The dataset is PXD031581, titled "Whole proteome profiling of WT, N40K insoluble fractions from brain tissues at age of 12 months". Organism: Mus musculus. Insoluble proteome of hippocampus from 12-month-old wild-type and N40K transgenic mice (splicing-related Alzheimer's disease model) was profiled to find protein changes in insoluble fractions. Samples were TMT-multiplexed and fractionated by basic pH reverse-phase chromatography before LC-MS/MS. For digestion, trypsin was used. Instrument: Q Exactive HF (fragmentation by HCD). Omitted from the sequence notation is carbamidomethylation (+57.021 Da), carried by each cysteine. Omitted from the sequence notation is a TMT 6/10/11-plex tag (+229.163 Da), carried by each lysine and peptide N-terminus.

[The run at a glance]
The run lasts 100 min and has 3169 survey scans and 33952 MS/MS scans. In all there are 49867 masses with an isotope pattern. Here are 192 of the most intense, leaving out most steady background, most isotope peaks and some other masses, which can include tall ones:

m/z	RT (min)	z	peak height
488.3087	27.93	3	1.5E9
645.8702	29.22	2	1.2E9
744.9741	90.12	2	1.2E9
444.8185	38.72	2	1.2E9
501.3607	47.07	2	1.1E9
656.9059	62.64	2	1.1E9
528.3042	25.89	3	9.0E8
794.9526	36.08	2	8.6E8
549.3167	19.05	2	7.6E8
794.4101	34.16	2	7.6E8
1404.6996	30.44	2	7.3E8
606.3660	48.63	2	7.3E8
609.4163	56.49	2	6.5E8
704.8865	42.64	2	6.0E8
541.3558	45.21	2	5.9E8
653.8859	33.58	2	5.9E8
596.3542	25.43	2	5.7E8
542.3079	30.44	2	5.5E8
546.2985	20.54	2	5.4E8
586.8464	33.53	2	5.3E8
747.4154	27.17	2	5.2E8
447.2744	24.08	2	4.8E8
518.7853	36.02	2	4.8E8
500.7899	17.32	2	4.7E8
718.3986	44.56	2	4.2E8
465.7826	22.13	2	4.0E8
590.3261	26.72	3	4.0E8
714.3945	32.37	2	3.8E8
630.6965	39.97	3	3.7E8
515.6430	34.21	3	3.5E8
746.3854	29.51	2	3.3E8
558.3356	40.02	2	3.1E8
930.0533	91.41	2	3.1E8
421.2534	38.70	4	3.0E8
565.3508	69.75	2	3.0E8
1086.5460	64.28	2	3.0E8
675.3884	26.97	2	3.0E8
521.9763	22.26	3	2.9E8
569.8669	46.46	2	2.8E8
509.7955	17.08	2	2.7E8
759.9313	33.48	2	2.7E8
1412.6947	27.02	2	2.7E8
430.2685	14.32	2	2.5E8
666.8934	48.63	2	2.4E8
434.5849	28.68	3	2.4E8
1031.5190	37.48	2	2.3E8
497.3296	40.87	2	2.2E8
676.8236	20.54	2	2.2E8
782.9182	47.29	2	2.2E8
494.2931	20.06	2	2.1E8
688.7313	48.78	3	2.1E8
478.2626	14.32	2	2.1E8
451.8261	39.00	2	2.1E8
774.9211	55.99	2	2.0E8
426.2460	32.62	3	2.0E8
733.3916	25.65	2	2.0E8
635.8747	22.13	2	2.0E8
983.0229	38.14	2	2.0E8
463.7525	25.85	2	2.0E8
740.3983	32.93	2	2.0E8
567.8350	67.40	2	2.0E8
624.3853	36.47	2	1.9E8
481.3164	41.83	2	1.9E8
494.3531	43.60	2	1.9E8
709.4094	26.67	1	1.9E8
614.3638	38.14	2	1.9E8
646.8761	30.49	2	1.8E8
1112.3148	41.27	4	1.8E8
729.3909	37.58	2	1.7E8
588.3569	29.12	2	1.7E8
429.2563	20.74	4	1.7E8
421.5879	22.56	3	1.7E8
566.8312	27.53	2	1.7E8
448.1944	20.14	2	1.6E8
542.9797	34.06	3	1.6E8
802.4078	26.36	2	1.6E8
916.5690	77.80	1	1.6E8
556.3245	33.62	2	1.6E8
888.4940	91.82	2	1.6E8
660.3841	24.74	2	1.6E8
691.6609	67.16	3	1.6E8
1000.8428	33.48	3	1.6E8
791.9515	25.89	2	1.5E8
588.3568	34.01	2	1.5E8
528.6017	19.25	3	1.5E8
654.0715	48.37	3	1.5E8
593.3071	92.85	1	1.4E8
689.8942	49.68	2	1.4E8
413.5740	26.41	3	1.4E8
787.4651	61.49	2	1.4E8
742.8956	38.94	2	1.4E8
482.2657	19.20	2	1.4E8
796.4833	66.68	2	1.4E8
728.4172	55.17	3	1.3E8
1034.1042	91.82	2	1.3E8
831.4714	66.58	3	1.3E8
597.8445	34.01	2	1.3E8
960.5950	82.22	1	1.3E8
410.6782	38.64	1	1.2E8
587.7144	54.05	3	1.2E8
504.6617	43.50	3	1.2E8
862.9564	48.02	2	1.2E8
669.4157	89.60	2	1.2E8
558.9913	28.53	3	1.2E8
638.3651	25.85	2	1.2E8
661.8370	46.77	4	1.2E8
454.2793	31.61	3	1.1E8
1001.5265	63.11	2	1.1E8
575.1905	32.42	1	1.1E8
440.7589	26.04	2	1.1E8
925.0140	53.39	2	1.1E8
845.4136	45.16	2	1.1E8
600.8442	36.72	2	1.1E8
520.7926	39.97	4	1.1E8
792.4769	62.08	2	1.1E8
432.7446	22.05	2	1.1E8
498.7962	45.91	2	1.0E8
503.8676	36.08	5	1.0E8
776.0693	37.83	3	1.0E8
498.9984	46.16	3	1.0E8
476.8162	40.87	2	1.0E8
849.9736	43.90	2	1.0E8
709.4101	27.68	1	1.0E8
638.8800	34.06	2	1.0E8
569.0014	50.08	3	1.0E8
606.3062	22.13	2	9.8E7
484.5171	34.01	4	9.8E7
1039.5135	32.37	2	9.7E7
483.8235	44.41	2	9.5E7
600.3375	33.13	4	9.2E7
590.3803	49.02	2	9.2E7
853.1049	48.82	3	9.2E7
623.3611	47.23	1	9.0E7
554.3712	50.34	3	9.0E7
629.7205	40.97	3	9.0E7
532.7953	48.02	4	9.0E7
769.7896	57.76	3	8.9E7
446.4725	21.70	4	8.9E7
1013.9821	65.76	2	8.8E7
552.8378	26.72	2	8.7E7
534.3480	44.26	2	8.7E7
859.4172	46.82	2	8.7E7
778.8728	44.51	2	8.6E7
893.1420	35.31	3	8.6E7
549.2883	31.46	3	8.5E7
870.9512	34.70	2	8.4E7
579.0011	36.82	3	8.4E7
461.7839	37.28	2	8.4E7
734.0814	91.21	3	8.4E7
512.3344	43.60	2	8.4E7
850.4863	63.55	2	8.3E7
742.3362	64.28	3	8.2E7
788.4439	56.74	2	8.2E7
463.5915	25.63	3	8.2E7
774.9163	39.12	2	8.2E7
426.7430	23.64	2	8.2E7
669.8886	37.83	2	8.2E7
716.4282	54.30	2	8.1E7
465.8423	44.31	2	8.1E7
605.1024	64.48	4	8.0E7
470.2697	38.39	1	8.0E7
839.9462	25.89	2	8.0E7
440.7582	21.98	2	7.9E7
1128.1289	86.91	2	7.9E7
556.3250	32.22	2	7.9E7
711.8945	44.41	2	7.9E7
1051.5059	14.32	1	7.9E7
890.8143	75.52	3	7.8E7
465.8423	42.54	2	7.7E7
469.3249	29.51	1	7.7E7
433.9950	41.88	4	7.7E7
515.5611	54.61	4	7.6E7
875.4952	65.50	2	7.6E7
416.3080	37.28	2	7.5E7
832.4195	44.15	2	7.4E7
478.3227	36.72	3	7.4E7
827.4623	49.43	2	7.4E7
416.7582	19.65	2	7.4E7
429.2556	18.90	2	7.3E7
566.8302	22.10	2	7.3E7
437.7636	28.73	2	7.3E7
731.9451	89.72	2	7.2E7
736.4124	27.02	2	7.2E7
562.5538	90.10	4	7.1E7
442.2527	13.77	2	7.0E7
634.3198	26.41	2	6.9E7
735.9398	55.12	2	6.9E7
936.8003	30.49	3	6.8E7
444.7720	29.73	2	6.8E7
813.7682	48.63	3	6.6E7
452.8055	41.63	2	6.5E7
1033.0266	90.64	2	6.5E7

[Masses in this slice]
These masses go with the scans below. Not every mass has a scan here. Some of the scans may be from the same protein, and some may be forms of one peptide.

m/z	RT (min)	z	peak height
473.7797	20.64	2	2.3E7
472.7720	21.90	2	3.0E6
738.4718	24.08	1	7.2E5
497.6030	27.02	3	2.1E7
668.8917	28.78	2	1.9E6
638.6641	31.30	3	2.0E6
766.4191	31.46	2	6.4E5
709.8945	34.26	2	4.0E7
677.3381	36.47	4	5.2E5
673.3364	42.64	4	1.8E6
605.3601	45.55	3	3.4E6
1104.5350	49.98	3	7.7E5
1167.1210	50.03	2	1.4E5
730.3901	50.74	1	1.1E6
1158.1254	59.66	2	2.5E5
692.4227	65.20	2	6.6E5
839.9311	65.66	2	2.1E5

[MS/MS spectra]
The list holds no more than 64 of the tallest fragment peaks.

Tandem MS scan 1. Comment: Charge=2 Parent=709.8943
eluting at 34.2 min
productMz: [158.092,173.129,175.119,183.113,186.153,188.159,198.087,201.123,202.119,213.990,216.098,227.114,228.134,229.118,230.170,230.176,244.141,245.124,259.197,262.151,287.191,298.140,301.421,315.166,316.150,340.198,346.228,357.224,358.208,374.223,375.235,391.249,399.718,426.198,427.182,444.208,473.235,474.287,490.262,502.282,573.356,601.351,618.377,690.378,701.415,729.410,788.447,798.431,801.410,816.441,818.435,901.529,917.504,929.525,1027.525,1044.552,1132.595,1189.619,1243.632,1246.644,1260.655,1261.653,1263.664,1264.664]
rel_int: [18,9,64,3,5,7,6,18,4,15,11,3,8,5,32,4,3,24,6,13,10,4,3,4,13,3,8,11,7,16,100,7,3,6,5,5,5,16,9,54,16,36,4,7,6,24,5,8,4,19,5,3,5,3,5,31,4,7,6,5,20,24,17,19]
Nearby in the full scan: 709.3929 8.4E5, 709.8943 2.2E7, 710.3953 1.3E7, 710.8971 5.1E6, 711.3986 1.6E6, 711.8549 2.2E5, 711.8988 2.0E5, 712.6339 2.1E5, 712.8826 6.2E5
Proposed peptide: GSQVQSLDLSR
P(correct): 99%
Peaks accounted for: 375.235: y(3), 175.119: y(1), 502.282: b(3), 601.351: b(4), 230.170: whole tag, 1044.552: b(8), 729.410: b(5), 245.124: y(2)-17, 816.441: b(6), 158.092: y(1)-17, 201.123: int(SL), 573.356: a(4), 474.287: a(3), 374.223: b(2), 316.150: int(SLD), 262.151: y(2), 216.098: int(SQ), 357.224: y(3)-18, 287.191: b(1), 490.262: y(4), 173.129: int(SL-28), 346.228: a(2), 228.134: int(QV), 798.431: b(6)-18, 358.208: y(3)-17, 690.378: y(6), 198.087: int(SQ-18), 701.415: a(5), 259.197: a(1), 229.118: int(LD), 917.504: y(8), 444.208: int(QSLD), 788.447: a(6), 473.235: y(4)-17, 1027.525: b(8)-17, 818.435: y(7), 315.166: int(SQV), 1132.595: y(10), 298.140: int(SLD-18), 801.410: y(7)-17, 183.113: int(SL-18), 929.525: b(7), 901.529: a(7), 244.141: y(2)-18

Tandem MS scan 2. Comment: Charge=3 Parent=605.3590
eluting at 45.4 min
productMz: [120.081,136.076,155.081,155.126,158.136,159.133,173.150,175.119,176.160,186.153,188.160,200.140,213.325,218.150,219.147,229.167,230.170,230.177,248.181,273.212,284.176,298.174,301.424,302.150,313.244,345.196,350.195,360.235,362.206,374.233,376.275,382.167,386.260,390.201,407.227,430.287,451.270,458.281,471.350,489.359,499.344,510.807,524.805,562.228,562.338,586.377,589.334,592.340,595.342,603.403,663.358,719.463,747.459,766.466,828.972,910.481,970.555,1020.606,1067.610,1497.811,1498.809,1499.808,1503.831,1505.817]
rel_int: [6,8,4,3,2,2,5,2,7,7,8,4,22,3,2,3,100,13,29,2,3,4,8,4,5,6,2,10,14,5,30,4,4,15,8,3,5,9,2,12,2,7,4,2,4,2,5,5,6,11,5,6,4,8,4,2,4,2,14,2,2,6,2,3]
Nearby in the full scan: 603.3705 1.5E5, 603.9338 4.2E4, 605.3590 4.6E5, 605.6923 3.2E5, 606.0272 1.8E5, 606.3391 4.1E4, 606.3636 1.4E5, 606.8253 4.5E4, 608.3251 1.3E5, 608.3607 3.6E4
Proposed peptide: CKPGFYNLK
P(correct): 99%
Peaks accounted for: 230.170: whole tag, 376.275: y(1), 390.201: b(1), 362.206: a(1), 1067.610: y(7), 489.359: y(2), 603.403: y(3), 136.076: Y immonium, 766.466: y(4), 719.463: a(2), 120.081: F immonium, 663.358: b(7)^2+, 451.270: b(4)^2+, 374.233: b(2)^2+, 747.459: b(2), 524.805: b(5)^2+, 970.555: y(6), 302.150: int(PGF), 586.377: y(3)-17, 471.350: y(2)-18

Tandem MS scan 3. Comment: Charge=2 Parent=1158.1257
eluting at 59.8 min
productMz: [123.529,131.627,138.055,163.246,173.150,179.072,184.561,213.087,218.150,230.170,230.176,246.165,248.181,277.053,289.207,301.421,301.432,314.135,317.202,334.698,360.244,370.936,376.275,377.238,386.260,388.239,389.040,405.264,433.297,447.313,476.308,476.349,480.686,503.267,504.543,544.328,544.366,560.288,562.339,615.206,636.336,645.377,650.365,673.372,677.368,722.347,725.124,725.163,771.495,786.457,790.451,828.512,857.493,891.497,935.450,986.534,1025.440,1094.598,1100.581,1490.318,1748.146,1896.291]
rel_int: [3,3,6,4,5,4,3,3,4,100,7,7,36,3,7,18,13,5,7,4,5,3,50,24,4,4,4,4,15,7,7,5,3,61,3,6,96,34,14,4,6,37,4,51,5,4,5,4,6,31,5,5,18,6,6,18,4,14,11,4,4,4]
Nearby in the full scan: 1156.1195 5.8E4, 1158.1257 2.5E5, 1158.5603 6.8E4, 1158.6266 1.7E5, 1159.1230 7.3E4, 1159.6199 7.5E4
Proposed peptide: SADGIIAENPDTMGGIPAK
P(correct): 99%
Peaks accounted for: 230.170: whole tag, 544.366: y(3), 503.267: b(3), 673.372: b(5), 376.275: y(1), 645.377: a(5), 560.288: b(4), 786.457: b(6), 986.534: b(8), 857.493: b(7), 1100.581: b(9), 289.207: a(1), 317.202: b(1), 447.313: y(2), 771.495: y(6), 360.244: a(2), 314.135: int(PDT), 388.239: b(2), 213.087: int(PD)

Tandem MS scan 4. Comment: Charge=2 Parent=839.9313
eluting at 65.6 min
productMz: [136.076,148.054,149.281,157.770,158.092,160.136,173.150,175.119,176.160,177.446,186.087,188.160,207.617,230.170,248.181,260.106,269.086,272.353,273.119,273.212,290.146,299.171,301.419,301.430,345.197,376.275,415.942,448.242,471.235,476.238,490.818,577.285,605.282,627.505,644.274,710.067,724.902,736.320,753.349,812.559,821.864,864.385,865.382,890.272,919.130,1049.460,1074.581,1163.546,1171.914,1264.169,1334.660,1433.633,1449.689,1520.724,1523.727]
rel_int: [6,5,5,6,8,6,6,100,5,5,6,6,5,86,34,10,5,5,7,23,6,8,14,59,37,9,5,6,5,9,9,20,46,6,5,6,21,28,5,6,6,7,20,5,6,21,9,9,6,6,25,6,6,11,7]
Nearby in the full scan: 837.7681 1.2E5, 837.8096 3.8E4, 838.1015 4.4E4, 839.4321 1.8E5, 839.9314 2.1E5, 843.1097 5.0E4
Proposed peptide: DMEMQANLLLDR with an M+1 precursor
P(correct): 99%
Peaks accounted for: 175.119: y(1), 230.170: whole tag, 605.282: b(3), 345.197: b(1), 736.320: b(4), 1049.460: b(7), 577.285: a(3), 865.382: b(5) 13C, 476.238: b(2), 158.092: y(1)-17, 299.171: int(ANL), 273.119: y(2)-17, 864.385: b(5), 448.242: a(2), 290.146: y(2)

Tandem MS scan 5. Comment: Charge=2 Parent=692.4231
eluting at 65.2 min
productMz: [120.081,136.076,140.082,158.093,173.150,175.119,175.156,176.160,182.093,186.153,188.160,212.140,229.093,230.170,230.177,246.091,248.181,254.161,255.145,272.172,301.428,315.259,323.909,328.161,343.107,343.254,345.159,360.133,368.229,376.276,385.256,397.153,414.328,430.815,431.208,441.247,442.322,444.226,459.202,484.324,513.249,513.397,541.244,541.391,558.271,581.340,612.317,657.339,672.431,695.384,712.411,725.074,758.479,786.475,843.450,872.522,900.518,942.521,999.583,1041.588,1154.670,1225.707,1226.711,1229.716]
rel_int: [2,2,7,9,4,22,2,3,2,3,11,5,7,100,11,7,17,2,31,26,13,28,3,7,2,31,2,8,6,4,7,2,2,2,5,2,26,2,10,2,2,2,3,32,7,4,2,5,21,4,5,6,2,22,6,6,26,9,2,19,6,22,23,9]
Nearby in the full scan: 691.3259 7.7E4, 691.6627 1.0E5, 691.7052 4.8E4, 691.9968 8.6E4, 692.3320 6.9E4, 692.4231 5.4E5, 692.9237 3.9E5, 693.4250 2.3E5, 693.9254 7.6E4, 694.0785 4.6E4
Proposed peptide: IVVMNNVLPR
P(correct): 99%
Peaks accounted for: 230.170: whole tag, 541.391: b(3), 343.254: b(1), 255.145: y(2)-17, 315.259: a(1), 442.322: b(2), 272.172: y(2), 900.518: b(6), 175.119: y(1), 786.475: b(5), 672.431: b(4), 1041.588: y(9), 459.202: int(VMNN), 942.521: y(8), 158.093: y(1)-17, 360.133: int(MNN), 385.256: y(3), 328.161: int(NNV), 246.091: int(MN), 229.093: int(NN), 368.229: y(3)-17, 872.522: a(6), 843.450: y(7), 712.411: y(6), 695.384: y(6)-17, 581.340: y(5)-17, 758.479: a(5), 441.247: int(NNVL), 999.583: b(7), 414.328: a(2), 513.397: a(3), 484.324: y(4), 444.226: int(VVMN), 254.161: y(2)-18, 345.159: int(VMN)

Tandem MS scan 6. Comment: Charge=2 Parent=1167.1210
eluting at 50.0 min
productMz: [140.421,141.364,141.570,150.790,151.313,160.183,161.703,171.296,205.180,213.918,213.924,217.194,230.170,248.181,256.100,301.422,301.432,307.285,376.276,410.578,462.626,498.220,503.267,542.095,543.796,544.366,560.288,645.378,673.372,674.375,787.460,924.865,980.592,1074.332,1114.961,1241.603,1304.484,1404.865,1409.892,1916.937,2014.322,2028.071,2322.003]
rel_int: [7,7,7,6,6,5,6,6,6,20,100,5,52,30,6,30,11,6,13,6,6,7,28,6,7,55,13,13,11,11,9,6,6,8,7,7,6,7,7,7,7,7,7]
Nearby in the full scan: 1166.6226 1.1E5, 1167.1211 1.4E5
Proposed peptide: SADGIIAENPDTM[+15.9949]GGIPAK with an M+2 precursor
P(correct): 70%
Alternatives: SADGIIAENP[+15.9949]DTMGGIPAK with an M+2 precursor (15%); none of these (15%)
Peaks accounted for, assuming the first: 544.366: y(3), 230.170: whole tag, 503.267: b(3), 560.288: b(4), 376.276: y(1), 645.378: a(5), 674.375: b(5) 13C, 673.372: b(5)

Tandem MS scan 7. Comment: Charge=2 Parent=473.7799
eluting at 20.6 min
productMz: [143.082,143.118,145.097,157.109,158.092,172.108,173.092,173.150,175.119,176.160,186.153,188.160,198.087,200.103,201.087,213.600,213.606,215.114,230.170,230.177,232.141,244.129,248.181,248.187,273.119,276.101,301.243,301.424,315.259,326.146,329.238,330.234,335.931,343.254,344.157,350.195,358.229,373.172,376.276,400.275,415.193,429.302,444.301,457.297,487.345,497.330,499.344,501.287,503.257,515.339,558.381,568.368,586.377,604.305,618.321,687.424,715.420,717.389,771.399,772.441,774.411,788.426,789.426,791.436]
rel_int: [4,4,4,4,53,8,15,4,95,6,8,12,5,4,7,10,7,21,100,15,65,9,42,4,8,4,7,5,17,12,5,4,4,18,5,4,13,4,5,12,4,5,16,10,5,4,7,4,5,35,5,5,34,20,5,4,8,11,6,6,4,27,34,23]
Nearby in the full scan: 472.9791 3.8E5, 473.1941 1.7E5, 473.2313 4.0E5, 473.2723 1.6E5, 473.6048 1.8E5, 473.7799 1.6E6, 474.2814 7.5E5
Proposed peptide: VAVSADR
P(correct): 90%
Peaks accounted for: 230.170: whole tag, 175.119: y(1), 158.092: y(1)-17, 586.377: b(4), 400.275: b(2), 273.119: y(2)-17, 301.243: a(1), 499.344: b(3), 772.441: b(6), 329.238: b(1), 344.157: y(3)-17, 558.381: a(4), 568.368: b(4)-18, 618.321: y(6), 157.109: y(1)-18, 373.172: int(VSAD)

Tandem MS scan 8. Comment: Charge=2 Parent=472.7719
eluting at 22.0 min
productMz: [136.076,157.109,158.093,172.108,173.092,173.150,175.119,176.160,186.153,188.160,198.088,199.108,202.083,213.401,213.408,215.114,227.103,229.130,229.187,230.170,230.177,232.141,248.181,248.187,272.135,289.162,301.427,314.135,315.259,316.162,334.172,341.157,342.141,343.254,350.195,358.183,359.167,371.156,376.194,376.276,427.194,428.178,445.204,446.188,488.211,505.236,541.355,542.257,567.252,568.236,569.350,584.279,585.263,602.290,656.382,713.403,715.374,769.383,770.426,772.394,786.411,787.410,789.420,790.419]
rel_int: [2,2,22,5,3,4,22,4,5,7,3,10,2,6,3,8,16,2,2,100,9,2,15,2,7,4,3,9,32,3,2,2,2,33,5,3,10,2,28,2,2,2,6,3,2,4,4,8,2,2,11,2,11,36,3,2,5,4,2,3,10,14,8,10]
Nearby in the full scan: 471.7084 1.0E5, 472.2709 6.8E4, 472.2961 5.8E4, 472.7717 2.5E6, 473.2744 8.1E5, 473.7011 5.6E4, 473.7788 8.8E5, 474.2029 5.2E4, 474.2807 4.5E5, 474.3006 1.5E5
Proposed peptide: LPESGGR
P(correct): 99%
Peaks accounted for: 230.170: whole tag, 602.290: y(6), 343.254: b(1), 315.259: a(1), 376.194: y(4), 158.093: y(1)-17, 175.119: y(1), 227.103: int(PE), 585.263: y(6)-17, 569.350: b(3), 359.167: y(4)-17, 199.108: int(PE-28), 314.135: int(PES), 215.114: y(2)-17, 272.135: y(3)-17, 541.355: a(3), 505.236: y(5), 289.162: y(3), 656.382: b(4), 358.183: y(4)-18, 713.403: b(5), 584.279: y(6)-18, 428.178: int(PESGG), 371.156: int(PESG), 202.083: int(SGG), 488.211: y(5)-17, 157.109: y(1)-18, 232.141: y(2), 770.426: b(6)

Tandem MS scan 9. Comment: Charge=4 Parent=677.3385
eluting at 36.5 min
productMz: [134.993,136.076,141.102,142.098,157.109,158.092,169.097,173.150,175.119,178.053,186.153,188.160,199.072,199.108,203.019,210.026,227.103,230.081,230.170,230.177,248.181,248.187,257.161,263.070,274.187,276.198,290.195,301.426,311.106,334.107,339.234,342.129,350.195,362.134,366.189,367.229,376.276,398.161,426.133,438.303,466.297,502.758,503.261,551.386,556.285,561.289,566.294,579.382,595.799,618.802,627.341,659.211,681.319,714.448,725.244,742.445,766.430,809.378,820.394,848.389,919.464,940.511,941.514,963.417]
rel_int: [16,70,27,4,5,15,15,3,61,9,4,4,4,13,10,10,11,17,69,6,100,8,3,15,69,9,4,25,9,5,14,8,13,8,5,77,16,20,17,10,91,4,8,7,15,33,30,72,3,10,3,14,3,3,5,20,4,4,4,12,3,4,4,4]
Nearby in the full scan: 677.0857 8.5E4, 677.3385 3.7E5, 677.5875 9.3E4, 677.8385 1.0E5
Proposed peptide: HVIYM[+15.9949]DAPAPEN[+0.9840]GVRQDYEVR with an M+1 precursor
P(correct): 90%
Peaks accounted for: 466.297: b(2), 367.229: b(1), 579.382: b(3), 136.076: Y immonium, 230.170: whole tag, 274.187: y(2), 175.119: y(1), 561.289: y(9)^2+, 566.294: y(4), 141.102: int(AP-28), 742.445: b(4), 426.133: int(YM[+15.9949]D), 169.097: int(AP), 263.070: int(M[+15.9949]D), 158.092: y(1)-17, 339.234: a(1), 199.108: int(PE-28), 227.103: int(PE), 618.802: y(10)^2+, 438.303: a(2), 311.106: int(YM[+15.9949]), 342.129: int(PEN[+0.9840]), 503.261: b(6)^2+ 13C, 551.386: a(3), 157.109: y(1)-18, 334.107: int(M[+15.9949]DA), 941.514: b(6)-64 13C, 940.511: b(6)-64, 502.758: b(6)^2+, 809.378: y(6), 290.195: b(3)^2+, 257.161: y(2)-17, 681.319: y(5), 714.448: a(4)

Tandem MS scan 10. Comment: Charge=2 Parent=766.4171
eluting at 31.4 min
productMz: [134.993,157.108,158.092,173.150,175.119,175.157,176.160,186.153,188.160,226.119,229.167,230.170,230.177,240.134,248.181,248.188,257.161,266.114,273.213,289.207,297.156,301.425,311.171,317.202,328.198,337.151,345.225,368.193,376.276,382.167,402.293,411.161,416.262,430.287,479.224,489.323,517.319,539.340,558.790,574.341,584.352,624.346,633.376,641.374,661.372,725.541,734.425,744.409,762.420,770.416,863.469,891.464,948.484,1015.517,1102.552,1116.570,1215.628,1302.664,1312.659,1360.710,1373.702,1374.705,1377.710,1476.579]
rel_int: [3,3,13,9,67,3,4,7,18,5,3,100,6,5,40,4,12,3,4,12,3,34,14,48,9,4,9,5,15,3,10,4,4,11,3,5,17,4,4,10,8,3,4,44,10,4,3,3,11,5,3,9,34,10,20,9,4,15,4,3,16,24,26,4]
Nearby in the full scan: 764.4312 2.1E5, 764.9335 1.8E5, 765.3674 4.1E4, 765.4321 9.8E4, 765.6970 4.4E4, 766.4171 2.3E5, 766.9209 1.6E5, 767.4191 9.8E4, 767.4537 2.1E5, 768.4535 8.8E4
Proposed peptide: SLSGSTEGPAAAVR
P(correct): 99%
Peaks accounted for: 230.170: whole tag, 175.119: y(1), 317.202: b(1), 641.374: y(7), 948.484: b(8), 1102.552: y(12), 517.319: b(3), 311.171: int(PAAA), 158.092: y(1)-17, 257.161: y(2)-17, 289.207: a(1), 762.420: b(6), 430.287: b(2), 661.372: b(5), 1015.517: y(11), 574.341: b(4), 402.293: a(2), 328.198: y(3)-17, 345.225: y(3), 891.464: b(7), 1116.570: b(10), 584.352: y(6), 226.119: int(GPA), 489.323: a(3), 240.134: int(PAA), 770.416: y(8), 416.262: y(4), 1215.628: y(13), 633.376: a(5), 863.469: a(7), 734.425: a(6), 624.346: y(7)-17, 297.156: int(GPAA), 157.108: y(1)-18, 744.409: b(6)-18

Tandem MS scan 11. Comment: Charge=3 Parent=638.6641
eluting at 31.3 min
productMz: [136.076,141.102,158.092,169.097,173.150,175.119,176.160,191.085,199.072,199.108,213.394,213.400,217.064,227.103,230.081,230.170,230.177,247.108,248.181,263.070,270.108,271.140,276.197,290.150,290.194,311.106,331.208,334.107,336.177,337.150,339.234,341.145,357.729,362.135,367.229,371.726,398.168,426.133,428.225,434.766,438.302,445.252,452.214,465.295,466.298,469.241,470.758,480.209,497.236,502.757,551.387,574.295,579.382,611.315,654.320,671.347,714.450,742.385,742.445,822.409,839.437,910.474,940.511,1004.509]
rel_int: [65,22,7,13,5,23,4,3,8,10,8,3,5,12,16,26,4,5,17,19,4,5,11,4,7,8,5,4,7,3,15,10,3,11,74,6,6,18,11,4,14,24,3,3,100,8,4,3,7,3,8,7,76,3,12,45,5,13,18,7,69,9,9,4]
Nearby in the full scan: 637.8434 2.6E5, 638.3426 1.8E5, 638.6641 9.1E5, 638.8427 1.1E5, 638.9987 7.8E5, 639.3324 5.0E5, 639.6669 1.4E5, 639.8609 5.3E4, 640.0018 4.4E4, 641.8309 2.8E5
Proposed peptide: HVIYM[+15.9949]DAPAPENGVR
P(correct): 99%
Peaks accounted for: 466.298: b(2), 579.382: b(3), 367.229: b(1), 839.437: y(8), 136.076: Y immonium, 671.347: y(6), 230.170: whole tag, 445.252: y(4), 175.119: y(1), 141.102: int(AP-28), 263.070: int(M[+15.9949]D), 426.133: int(YM[+15.9949]D), 742.445: b(4), 339.234: a(1), 438.302: a(2), 742.385: y(7), 169.097: int(AP), 227.103: int(PE), 654.320: y(6)-17, 428.225: y(4)-17, 341.145: int(PEN), 199.108: int(PE-28), 940.511: b(6)-64, 910.474: y(9), 311.106: int(YM[+15.9949]), 551.387: a(3), 574.295: y(5), 158.092: y(1)-17, 497.236: int(PENGV), 822.409: y(8)-17, 336.177: y(6)^2+, 290.194: b(3)^2+, 371.726: b(4)^2+, 398.168: int(PENG), 714.450: a(4), 331.208: y(3), 271.140: int(NGV), 1004.509: b(6), 334.107: int(M[+15.9949]DA), 502.757: b(6)^2+

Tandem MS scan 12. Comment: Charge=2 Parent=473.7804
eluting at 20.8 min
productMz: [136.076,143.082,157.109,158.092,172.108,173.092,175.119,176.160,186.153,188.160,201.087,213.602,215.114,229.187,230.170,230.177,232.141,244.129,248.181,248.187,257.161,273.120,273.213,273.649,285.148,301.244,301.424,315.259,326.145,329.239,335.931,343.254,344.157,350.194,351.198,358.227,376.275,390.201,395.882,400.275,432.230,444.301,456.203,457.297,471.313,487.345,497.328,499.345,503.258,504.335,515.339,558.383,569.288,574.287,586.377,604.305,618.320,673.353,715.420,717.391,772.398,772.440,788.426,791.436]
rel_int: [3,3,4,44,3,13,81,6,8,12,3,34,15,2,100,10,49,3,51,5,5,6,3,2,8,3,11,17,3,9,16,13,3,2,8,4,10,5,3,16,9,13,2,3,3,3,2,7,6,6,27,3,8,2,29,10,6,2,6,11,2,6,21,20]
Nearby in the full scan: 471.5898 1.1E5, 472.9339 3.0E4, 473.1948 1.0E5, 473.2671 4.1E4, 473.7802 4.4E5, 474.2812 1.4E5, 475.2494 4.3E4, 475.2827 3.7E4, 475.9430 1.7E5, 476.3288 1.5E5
The same precursor as scan 7 and at about the same time. Recurring here: scan 7's b(1), b(2), b(3), b(4), b(6), y(1) and y(6).
Proposed peptide: VAVSADR
P(correct): 85%
Alternatives: none of these (15%)
Peaks accounted for: 230.170: whole tag, 175.119: y(1), 158.092: y(1)-17, 586.377: b(4), 400.275: b(2), 329.239: b(1), 499.345: b(3), 772.440: b(6), 618.320: y(6), 273.120: y(2)-17, 157.109: y(1)-18, 344.157: y(3)-17, 558.383: a(4), 301.244: a(1)

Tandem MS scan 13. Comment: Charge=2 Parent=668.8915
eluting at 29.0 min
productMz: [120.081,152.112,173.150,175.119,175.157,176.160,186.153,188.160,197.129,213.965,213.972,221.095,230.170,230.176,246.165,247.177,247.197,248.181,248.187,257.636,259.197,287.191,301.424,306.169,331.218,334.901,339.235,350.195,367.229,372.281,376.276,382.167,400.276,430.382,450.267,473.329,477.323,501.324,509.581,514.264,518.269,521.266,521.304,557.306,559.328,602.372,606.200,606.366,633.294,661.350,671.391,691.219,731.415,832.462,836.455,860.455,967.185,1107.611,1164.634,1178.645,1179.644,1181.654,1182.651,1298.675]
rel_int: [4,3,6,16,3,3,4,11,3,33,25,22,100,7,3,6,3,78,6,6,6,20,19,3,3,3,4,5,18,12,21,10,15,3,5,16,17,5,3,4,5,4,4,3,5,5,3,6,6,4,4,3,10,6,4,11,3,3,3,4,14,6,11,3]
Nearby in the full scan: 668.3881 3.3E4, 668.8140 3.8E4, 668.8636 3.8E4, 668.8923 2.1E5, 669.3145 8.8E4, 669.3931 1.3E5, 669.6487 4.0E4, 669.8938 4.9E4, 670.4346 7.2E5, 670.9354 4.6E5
Proposed peptide: GLTTEETK
P(correct): 99%
Peaks accounted for: 230.170: whole tag, 376.276: y(1), 287.191: b(1), 477.323: y(2), 473.329: a(3), 400.276: b(2), 372.281: a(2), 860.455: b(6), 731.415: b(5), 259.197: a(1), 606.366: y(3), 832.462: a(6), 602.372: b(4), 501.324: b(3), 836.455: y(5)

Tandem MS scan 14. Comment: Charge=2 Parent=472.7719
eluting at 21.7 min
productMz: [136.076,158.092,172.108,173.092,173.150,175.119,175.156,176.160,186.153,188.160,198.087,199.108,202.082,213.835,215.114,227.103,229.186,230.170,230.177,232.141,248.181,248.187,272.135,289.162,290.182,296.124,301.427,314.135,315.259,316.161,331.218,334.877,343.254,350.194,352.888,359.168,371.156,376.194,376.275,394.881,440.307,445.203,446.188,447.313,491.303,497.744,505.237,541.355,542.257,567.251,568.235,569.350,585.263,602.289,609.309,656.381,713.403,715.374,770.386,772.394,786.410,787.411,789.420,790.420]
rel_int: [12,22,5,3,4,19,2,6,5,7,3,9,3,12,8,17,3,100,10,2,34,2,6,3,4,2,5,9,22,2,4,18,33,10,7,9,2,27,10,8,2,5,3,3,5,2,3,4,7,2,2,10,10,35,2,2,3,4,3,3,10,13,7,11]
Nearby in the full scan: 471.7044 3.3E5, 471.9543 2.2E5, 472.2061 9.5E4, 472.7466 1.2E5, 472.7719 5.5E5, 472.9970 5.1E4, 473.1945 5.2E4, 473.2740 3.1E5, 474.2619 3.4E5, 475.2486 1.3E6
Same precursor as scan 8 and at about the same time. The peaks in common include scan 8's b(4), b(5), y(1), y(2), y(3), y(4), y(5) and y(6).
Proposed peptide: LPESGGR
P(correct): 99%
Peaks accounted for: 230.170: whole tag, 602.289: y(6), 343.254: b(1), 376.194: y(4), 158.092: y(1)-17, 315.259: a(1), 175.119: y(1), 585.263: y(6)-17, 569.350: b(3), 314.135: int(PES), 359.168: y(4)-17, 215.114: y(2)-17, 272.135: y(3)-17, 541.355: a(3), 713.403: b(5), 289.162: y(3), 505.237: y(5), 202.082: int(SGG), 296.124: int(PES-18), 656.381: b(4), 371.156: int(PESG), 440.307: b(2), 232.141: y(2)

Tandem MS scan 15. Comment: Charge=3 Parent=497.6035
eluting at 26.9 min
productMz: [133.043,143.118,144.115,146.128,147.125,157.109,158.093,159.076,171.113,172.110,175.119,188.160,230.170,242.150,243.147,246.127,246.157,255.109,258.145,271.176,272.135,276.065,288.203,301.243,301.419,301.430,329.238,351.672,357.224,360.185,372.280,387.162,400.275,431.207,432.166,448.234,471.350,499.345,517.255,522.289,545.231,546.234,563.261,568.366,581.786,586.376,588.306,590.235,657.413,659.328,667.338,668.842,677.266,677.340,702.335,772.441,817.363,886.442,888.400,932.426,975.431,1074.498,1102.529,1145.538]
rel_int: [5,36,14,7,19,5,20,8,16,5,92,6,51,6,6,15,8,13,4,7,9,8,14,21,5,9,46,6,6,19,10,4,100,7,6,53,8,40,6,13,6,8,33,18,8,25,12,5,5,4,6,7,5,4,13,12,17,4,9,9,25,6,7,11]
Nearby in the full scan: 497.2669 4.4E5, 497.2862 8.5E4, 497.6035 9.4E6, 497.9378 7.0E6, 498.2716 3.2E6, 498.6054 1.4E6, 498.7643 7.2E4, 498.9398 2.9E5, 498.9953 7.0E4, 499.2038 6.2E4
Against scan 12, the neutral mass is about 544.24 Da heavier. Shared peaks include that scan's b(1), b(2), b(3), b(4), b(6) and y(1).
Proposed peptide: VAVSADRDCIR
P(correct): 99%
Peaks accounted for: 400.275: b(2), 175.119: y(1), 448.234: y(3), 230.170: whole tag, 329.238: b(1), 499.345: b(3), 143.118: int(AV-28), 563.261: y(4), 586.376: b(4), 975.431: y(8)-17, 301.243: a(1), 158.093: y(1)-17, 360.185: y(5)^2+, 568.366: b(4)-18, 817.363: y(6)-17, 171.113: int(AV), 288.203: y(2), 702.335: y(5)-17, 522.289: b(8)^2+, 772.441: b(6), 1145.538: y(10)-17, 372.280: a(2), 888.400: y(7)-17, 272.135: int(DR), 276.065: int(DC), 159.076: int(SA), 546.234: y(4)-17, 581.786: y(10)^2+, 471.350: a(3), 271.176: y(2)-17, 431.207: y(3)-17, 351.672: y(5)-17^2+, 1074.498: y(9)-17, 432.166: int(RDC), 157.109: y(1)-18, 657.413: b(5), 133.043: C(cam) immonium, 387.162: int(DRD), 258.145: int(AVS)

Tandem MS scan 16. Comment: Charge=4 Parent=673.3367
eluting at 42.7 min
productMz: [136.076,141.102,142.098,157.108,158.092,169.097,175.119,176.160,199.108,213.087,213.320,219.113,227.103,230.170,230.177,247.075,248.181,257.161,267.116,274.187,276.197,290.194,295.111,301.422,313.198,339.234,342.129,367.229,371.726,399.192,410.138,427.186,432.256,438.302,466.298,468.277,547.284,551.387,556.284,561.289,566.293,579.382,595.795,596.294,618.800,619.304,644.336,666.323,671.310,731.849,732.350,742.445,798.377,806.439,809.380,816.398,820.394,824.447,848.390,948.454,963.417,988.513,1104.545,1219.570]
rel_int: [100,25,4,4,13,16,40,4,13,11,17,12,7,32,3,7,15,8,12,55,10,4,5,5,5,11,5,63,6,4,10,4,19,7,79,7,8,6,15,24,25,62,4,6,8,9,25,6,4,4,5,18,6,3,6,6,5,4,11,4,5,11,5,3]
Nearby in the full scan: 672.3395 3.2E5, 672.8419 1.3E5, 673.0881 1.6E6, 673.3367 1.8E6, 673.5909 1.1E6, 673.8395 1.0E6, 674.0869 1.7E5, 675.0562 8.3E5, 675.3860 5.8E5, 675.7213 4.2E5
Proposed peptide: HVIYMDAPAPEN[+0.9840]GVRQDYEVR with an M+1 precursor
P(correct): 90%
Peaks accounted for: 136.076: Y immonium, 466.298: b(2), 367.229: b(1), 579.382: b(3), 274.187: y(2), 175.119: y(1), 230.170: whole tag, 141.102: int(AP-28), 566.293: y(4), 561.289: y(9)^2+, 742.445: b(4), 169.097: int(AP), 199.108: int(PE-28), 158.092: y(1)-17, 267.116: int(YM-28), 988.513: b(6), 339.234: a(1), 410.138: int(YMD), 619.304: y(10)^2+ 13C, 257.161: y(2)-17, 618.800: y(10)^2+, 227.103: int(PE), 438.302: a(2), 247.075: int(MD), 551.387: a(3), 371.726: b(4)^2+, 809.380: y(6), 295.111: int(YM), 342.129: int(PEN[+0.9840]), 1104.545: y(9)-17, 732.350: y(12)^2+ 13C, 313.198: int(GVR), 290.194: b(3)^2+, 948.454: y(7)-17, 157.108: y(1)-18, 731.849: y(12)^2+, 1219.570: y(10)-17

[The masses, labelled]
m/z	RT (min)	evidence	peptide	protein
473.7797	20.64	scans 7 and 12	VAVSADR	Lama1
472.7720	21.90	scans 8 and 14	LPESGGR	Lama1
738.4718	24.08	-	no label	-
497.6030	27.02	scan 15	VAVSADRDCIR	Lama1
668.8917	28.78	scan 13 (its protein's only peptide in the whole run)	GLTTEETK	P33monox (rests on one peptide)
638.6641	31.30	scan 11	HVIYM[+15.9949]DAPAPENGVR	Lama1
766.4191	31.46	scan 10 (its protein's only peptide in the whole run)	SLSGSTEGPAAAVR	Bltp3a (rests on one peptide)
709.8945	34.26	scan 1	GSQVQSLDLSR	Lama1
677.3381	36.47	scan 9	HVIYM[+15.9949]DAPAPEN[+0.9840]GVRQDYEVR with an M+1 precursor	Lama1
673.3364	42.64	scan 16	HVIYMDAPAPEN[+0.9840]GVRQDYEVR with an M+1 precursor	Lama1
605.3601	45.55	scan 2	CKPGFYNLK	Lama1
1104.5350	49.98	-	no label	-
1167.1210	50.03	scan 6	SADGIIAENPDTM[+15.9949]GGIPAK with an M+2 precursor (uncertain)	Pip5k1b, if the peptide is right
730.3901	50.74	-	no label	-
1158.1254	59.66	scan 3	SADGIIAENPDTMGGIPAK	Pip5k1b
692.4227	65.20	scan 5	IVVMNNVLPR	Pip5k1b
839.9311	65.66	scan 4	DMEMQANLLLDR with an M+1 precursor	Lama1

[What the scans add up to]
- Scans 1, 2, 4, 7, 8, 9, 11, 12, 14, 15 and 16: 8 peptides of Laminin subunit alpha-1 (Lama1, P19137). These scans cover residues 492-500, 1275-1295, 1392-1398, 2080-2091, 2125-2135 and 3056-3066 of its 3083 residues.
- Scans 3 and 5: 2 peptides of Phosphatidylinositol 4-phosphate 5-kinase type-1 beta (Pip5k1b, P70181). These scans cover residues 185-194 and 317-335 of its 539 residues. Scan 6 may belong here too.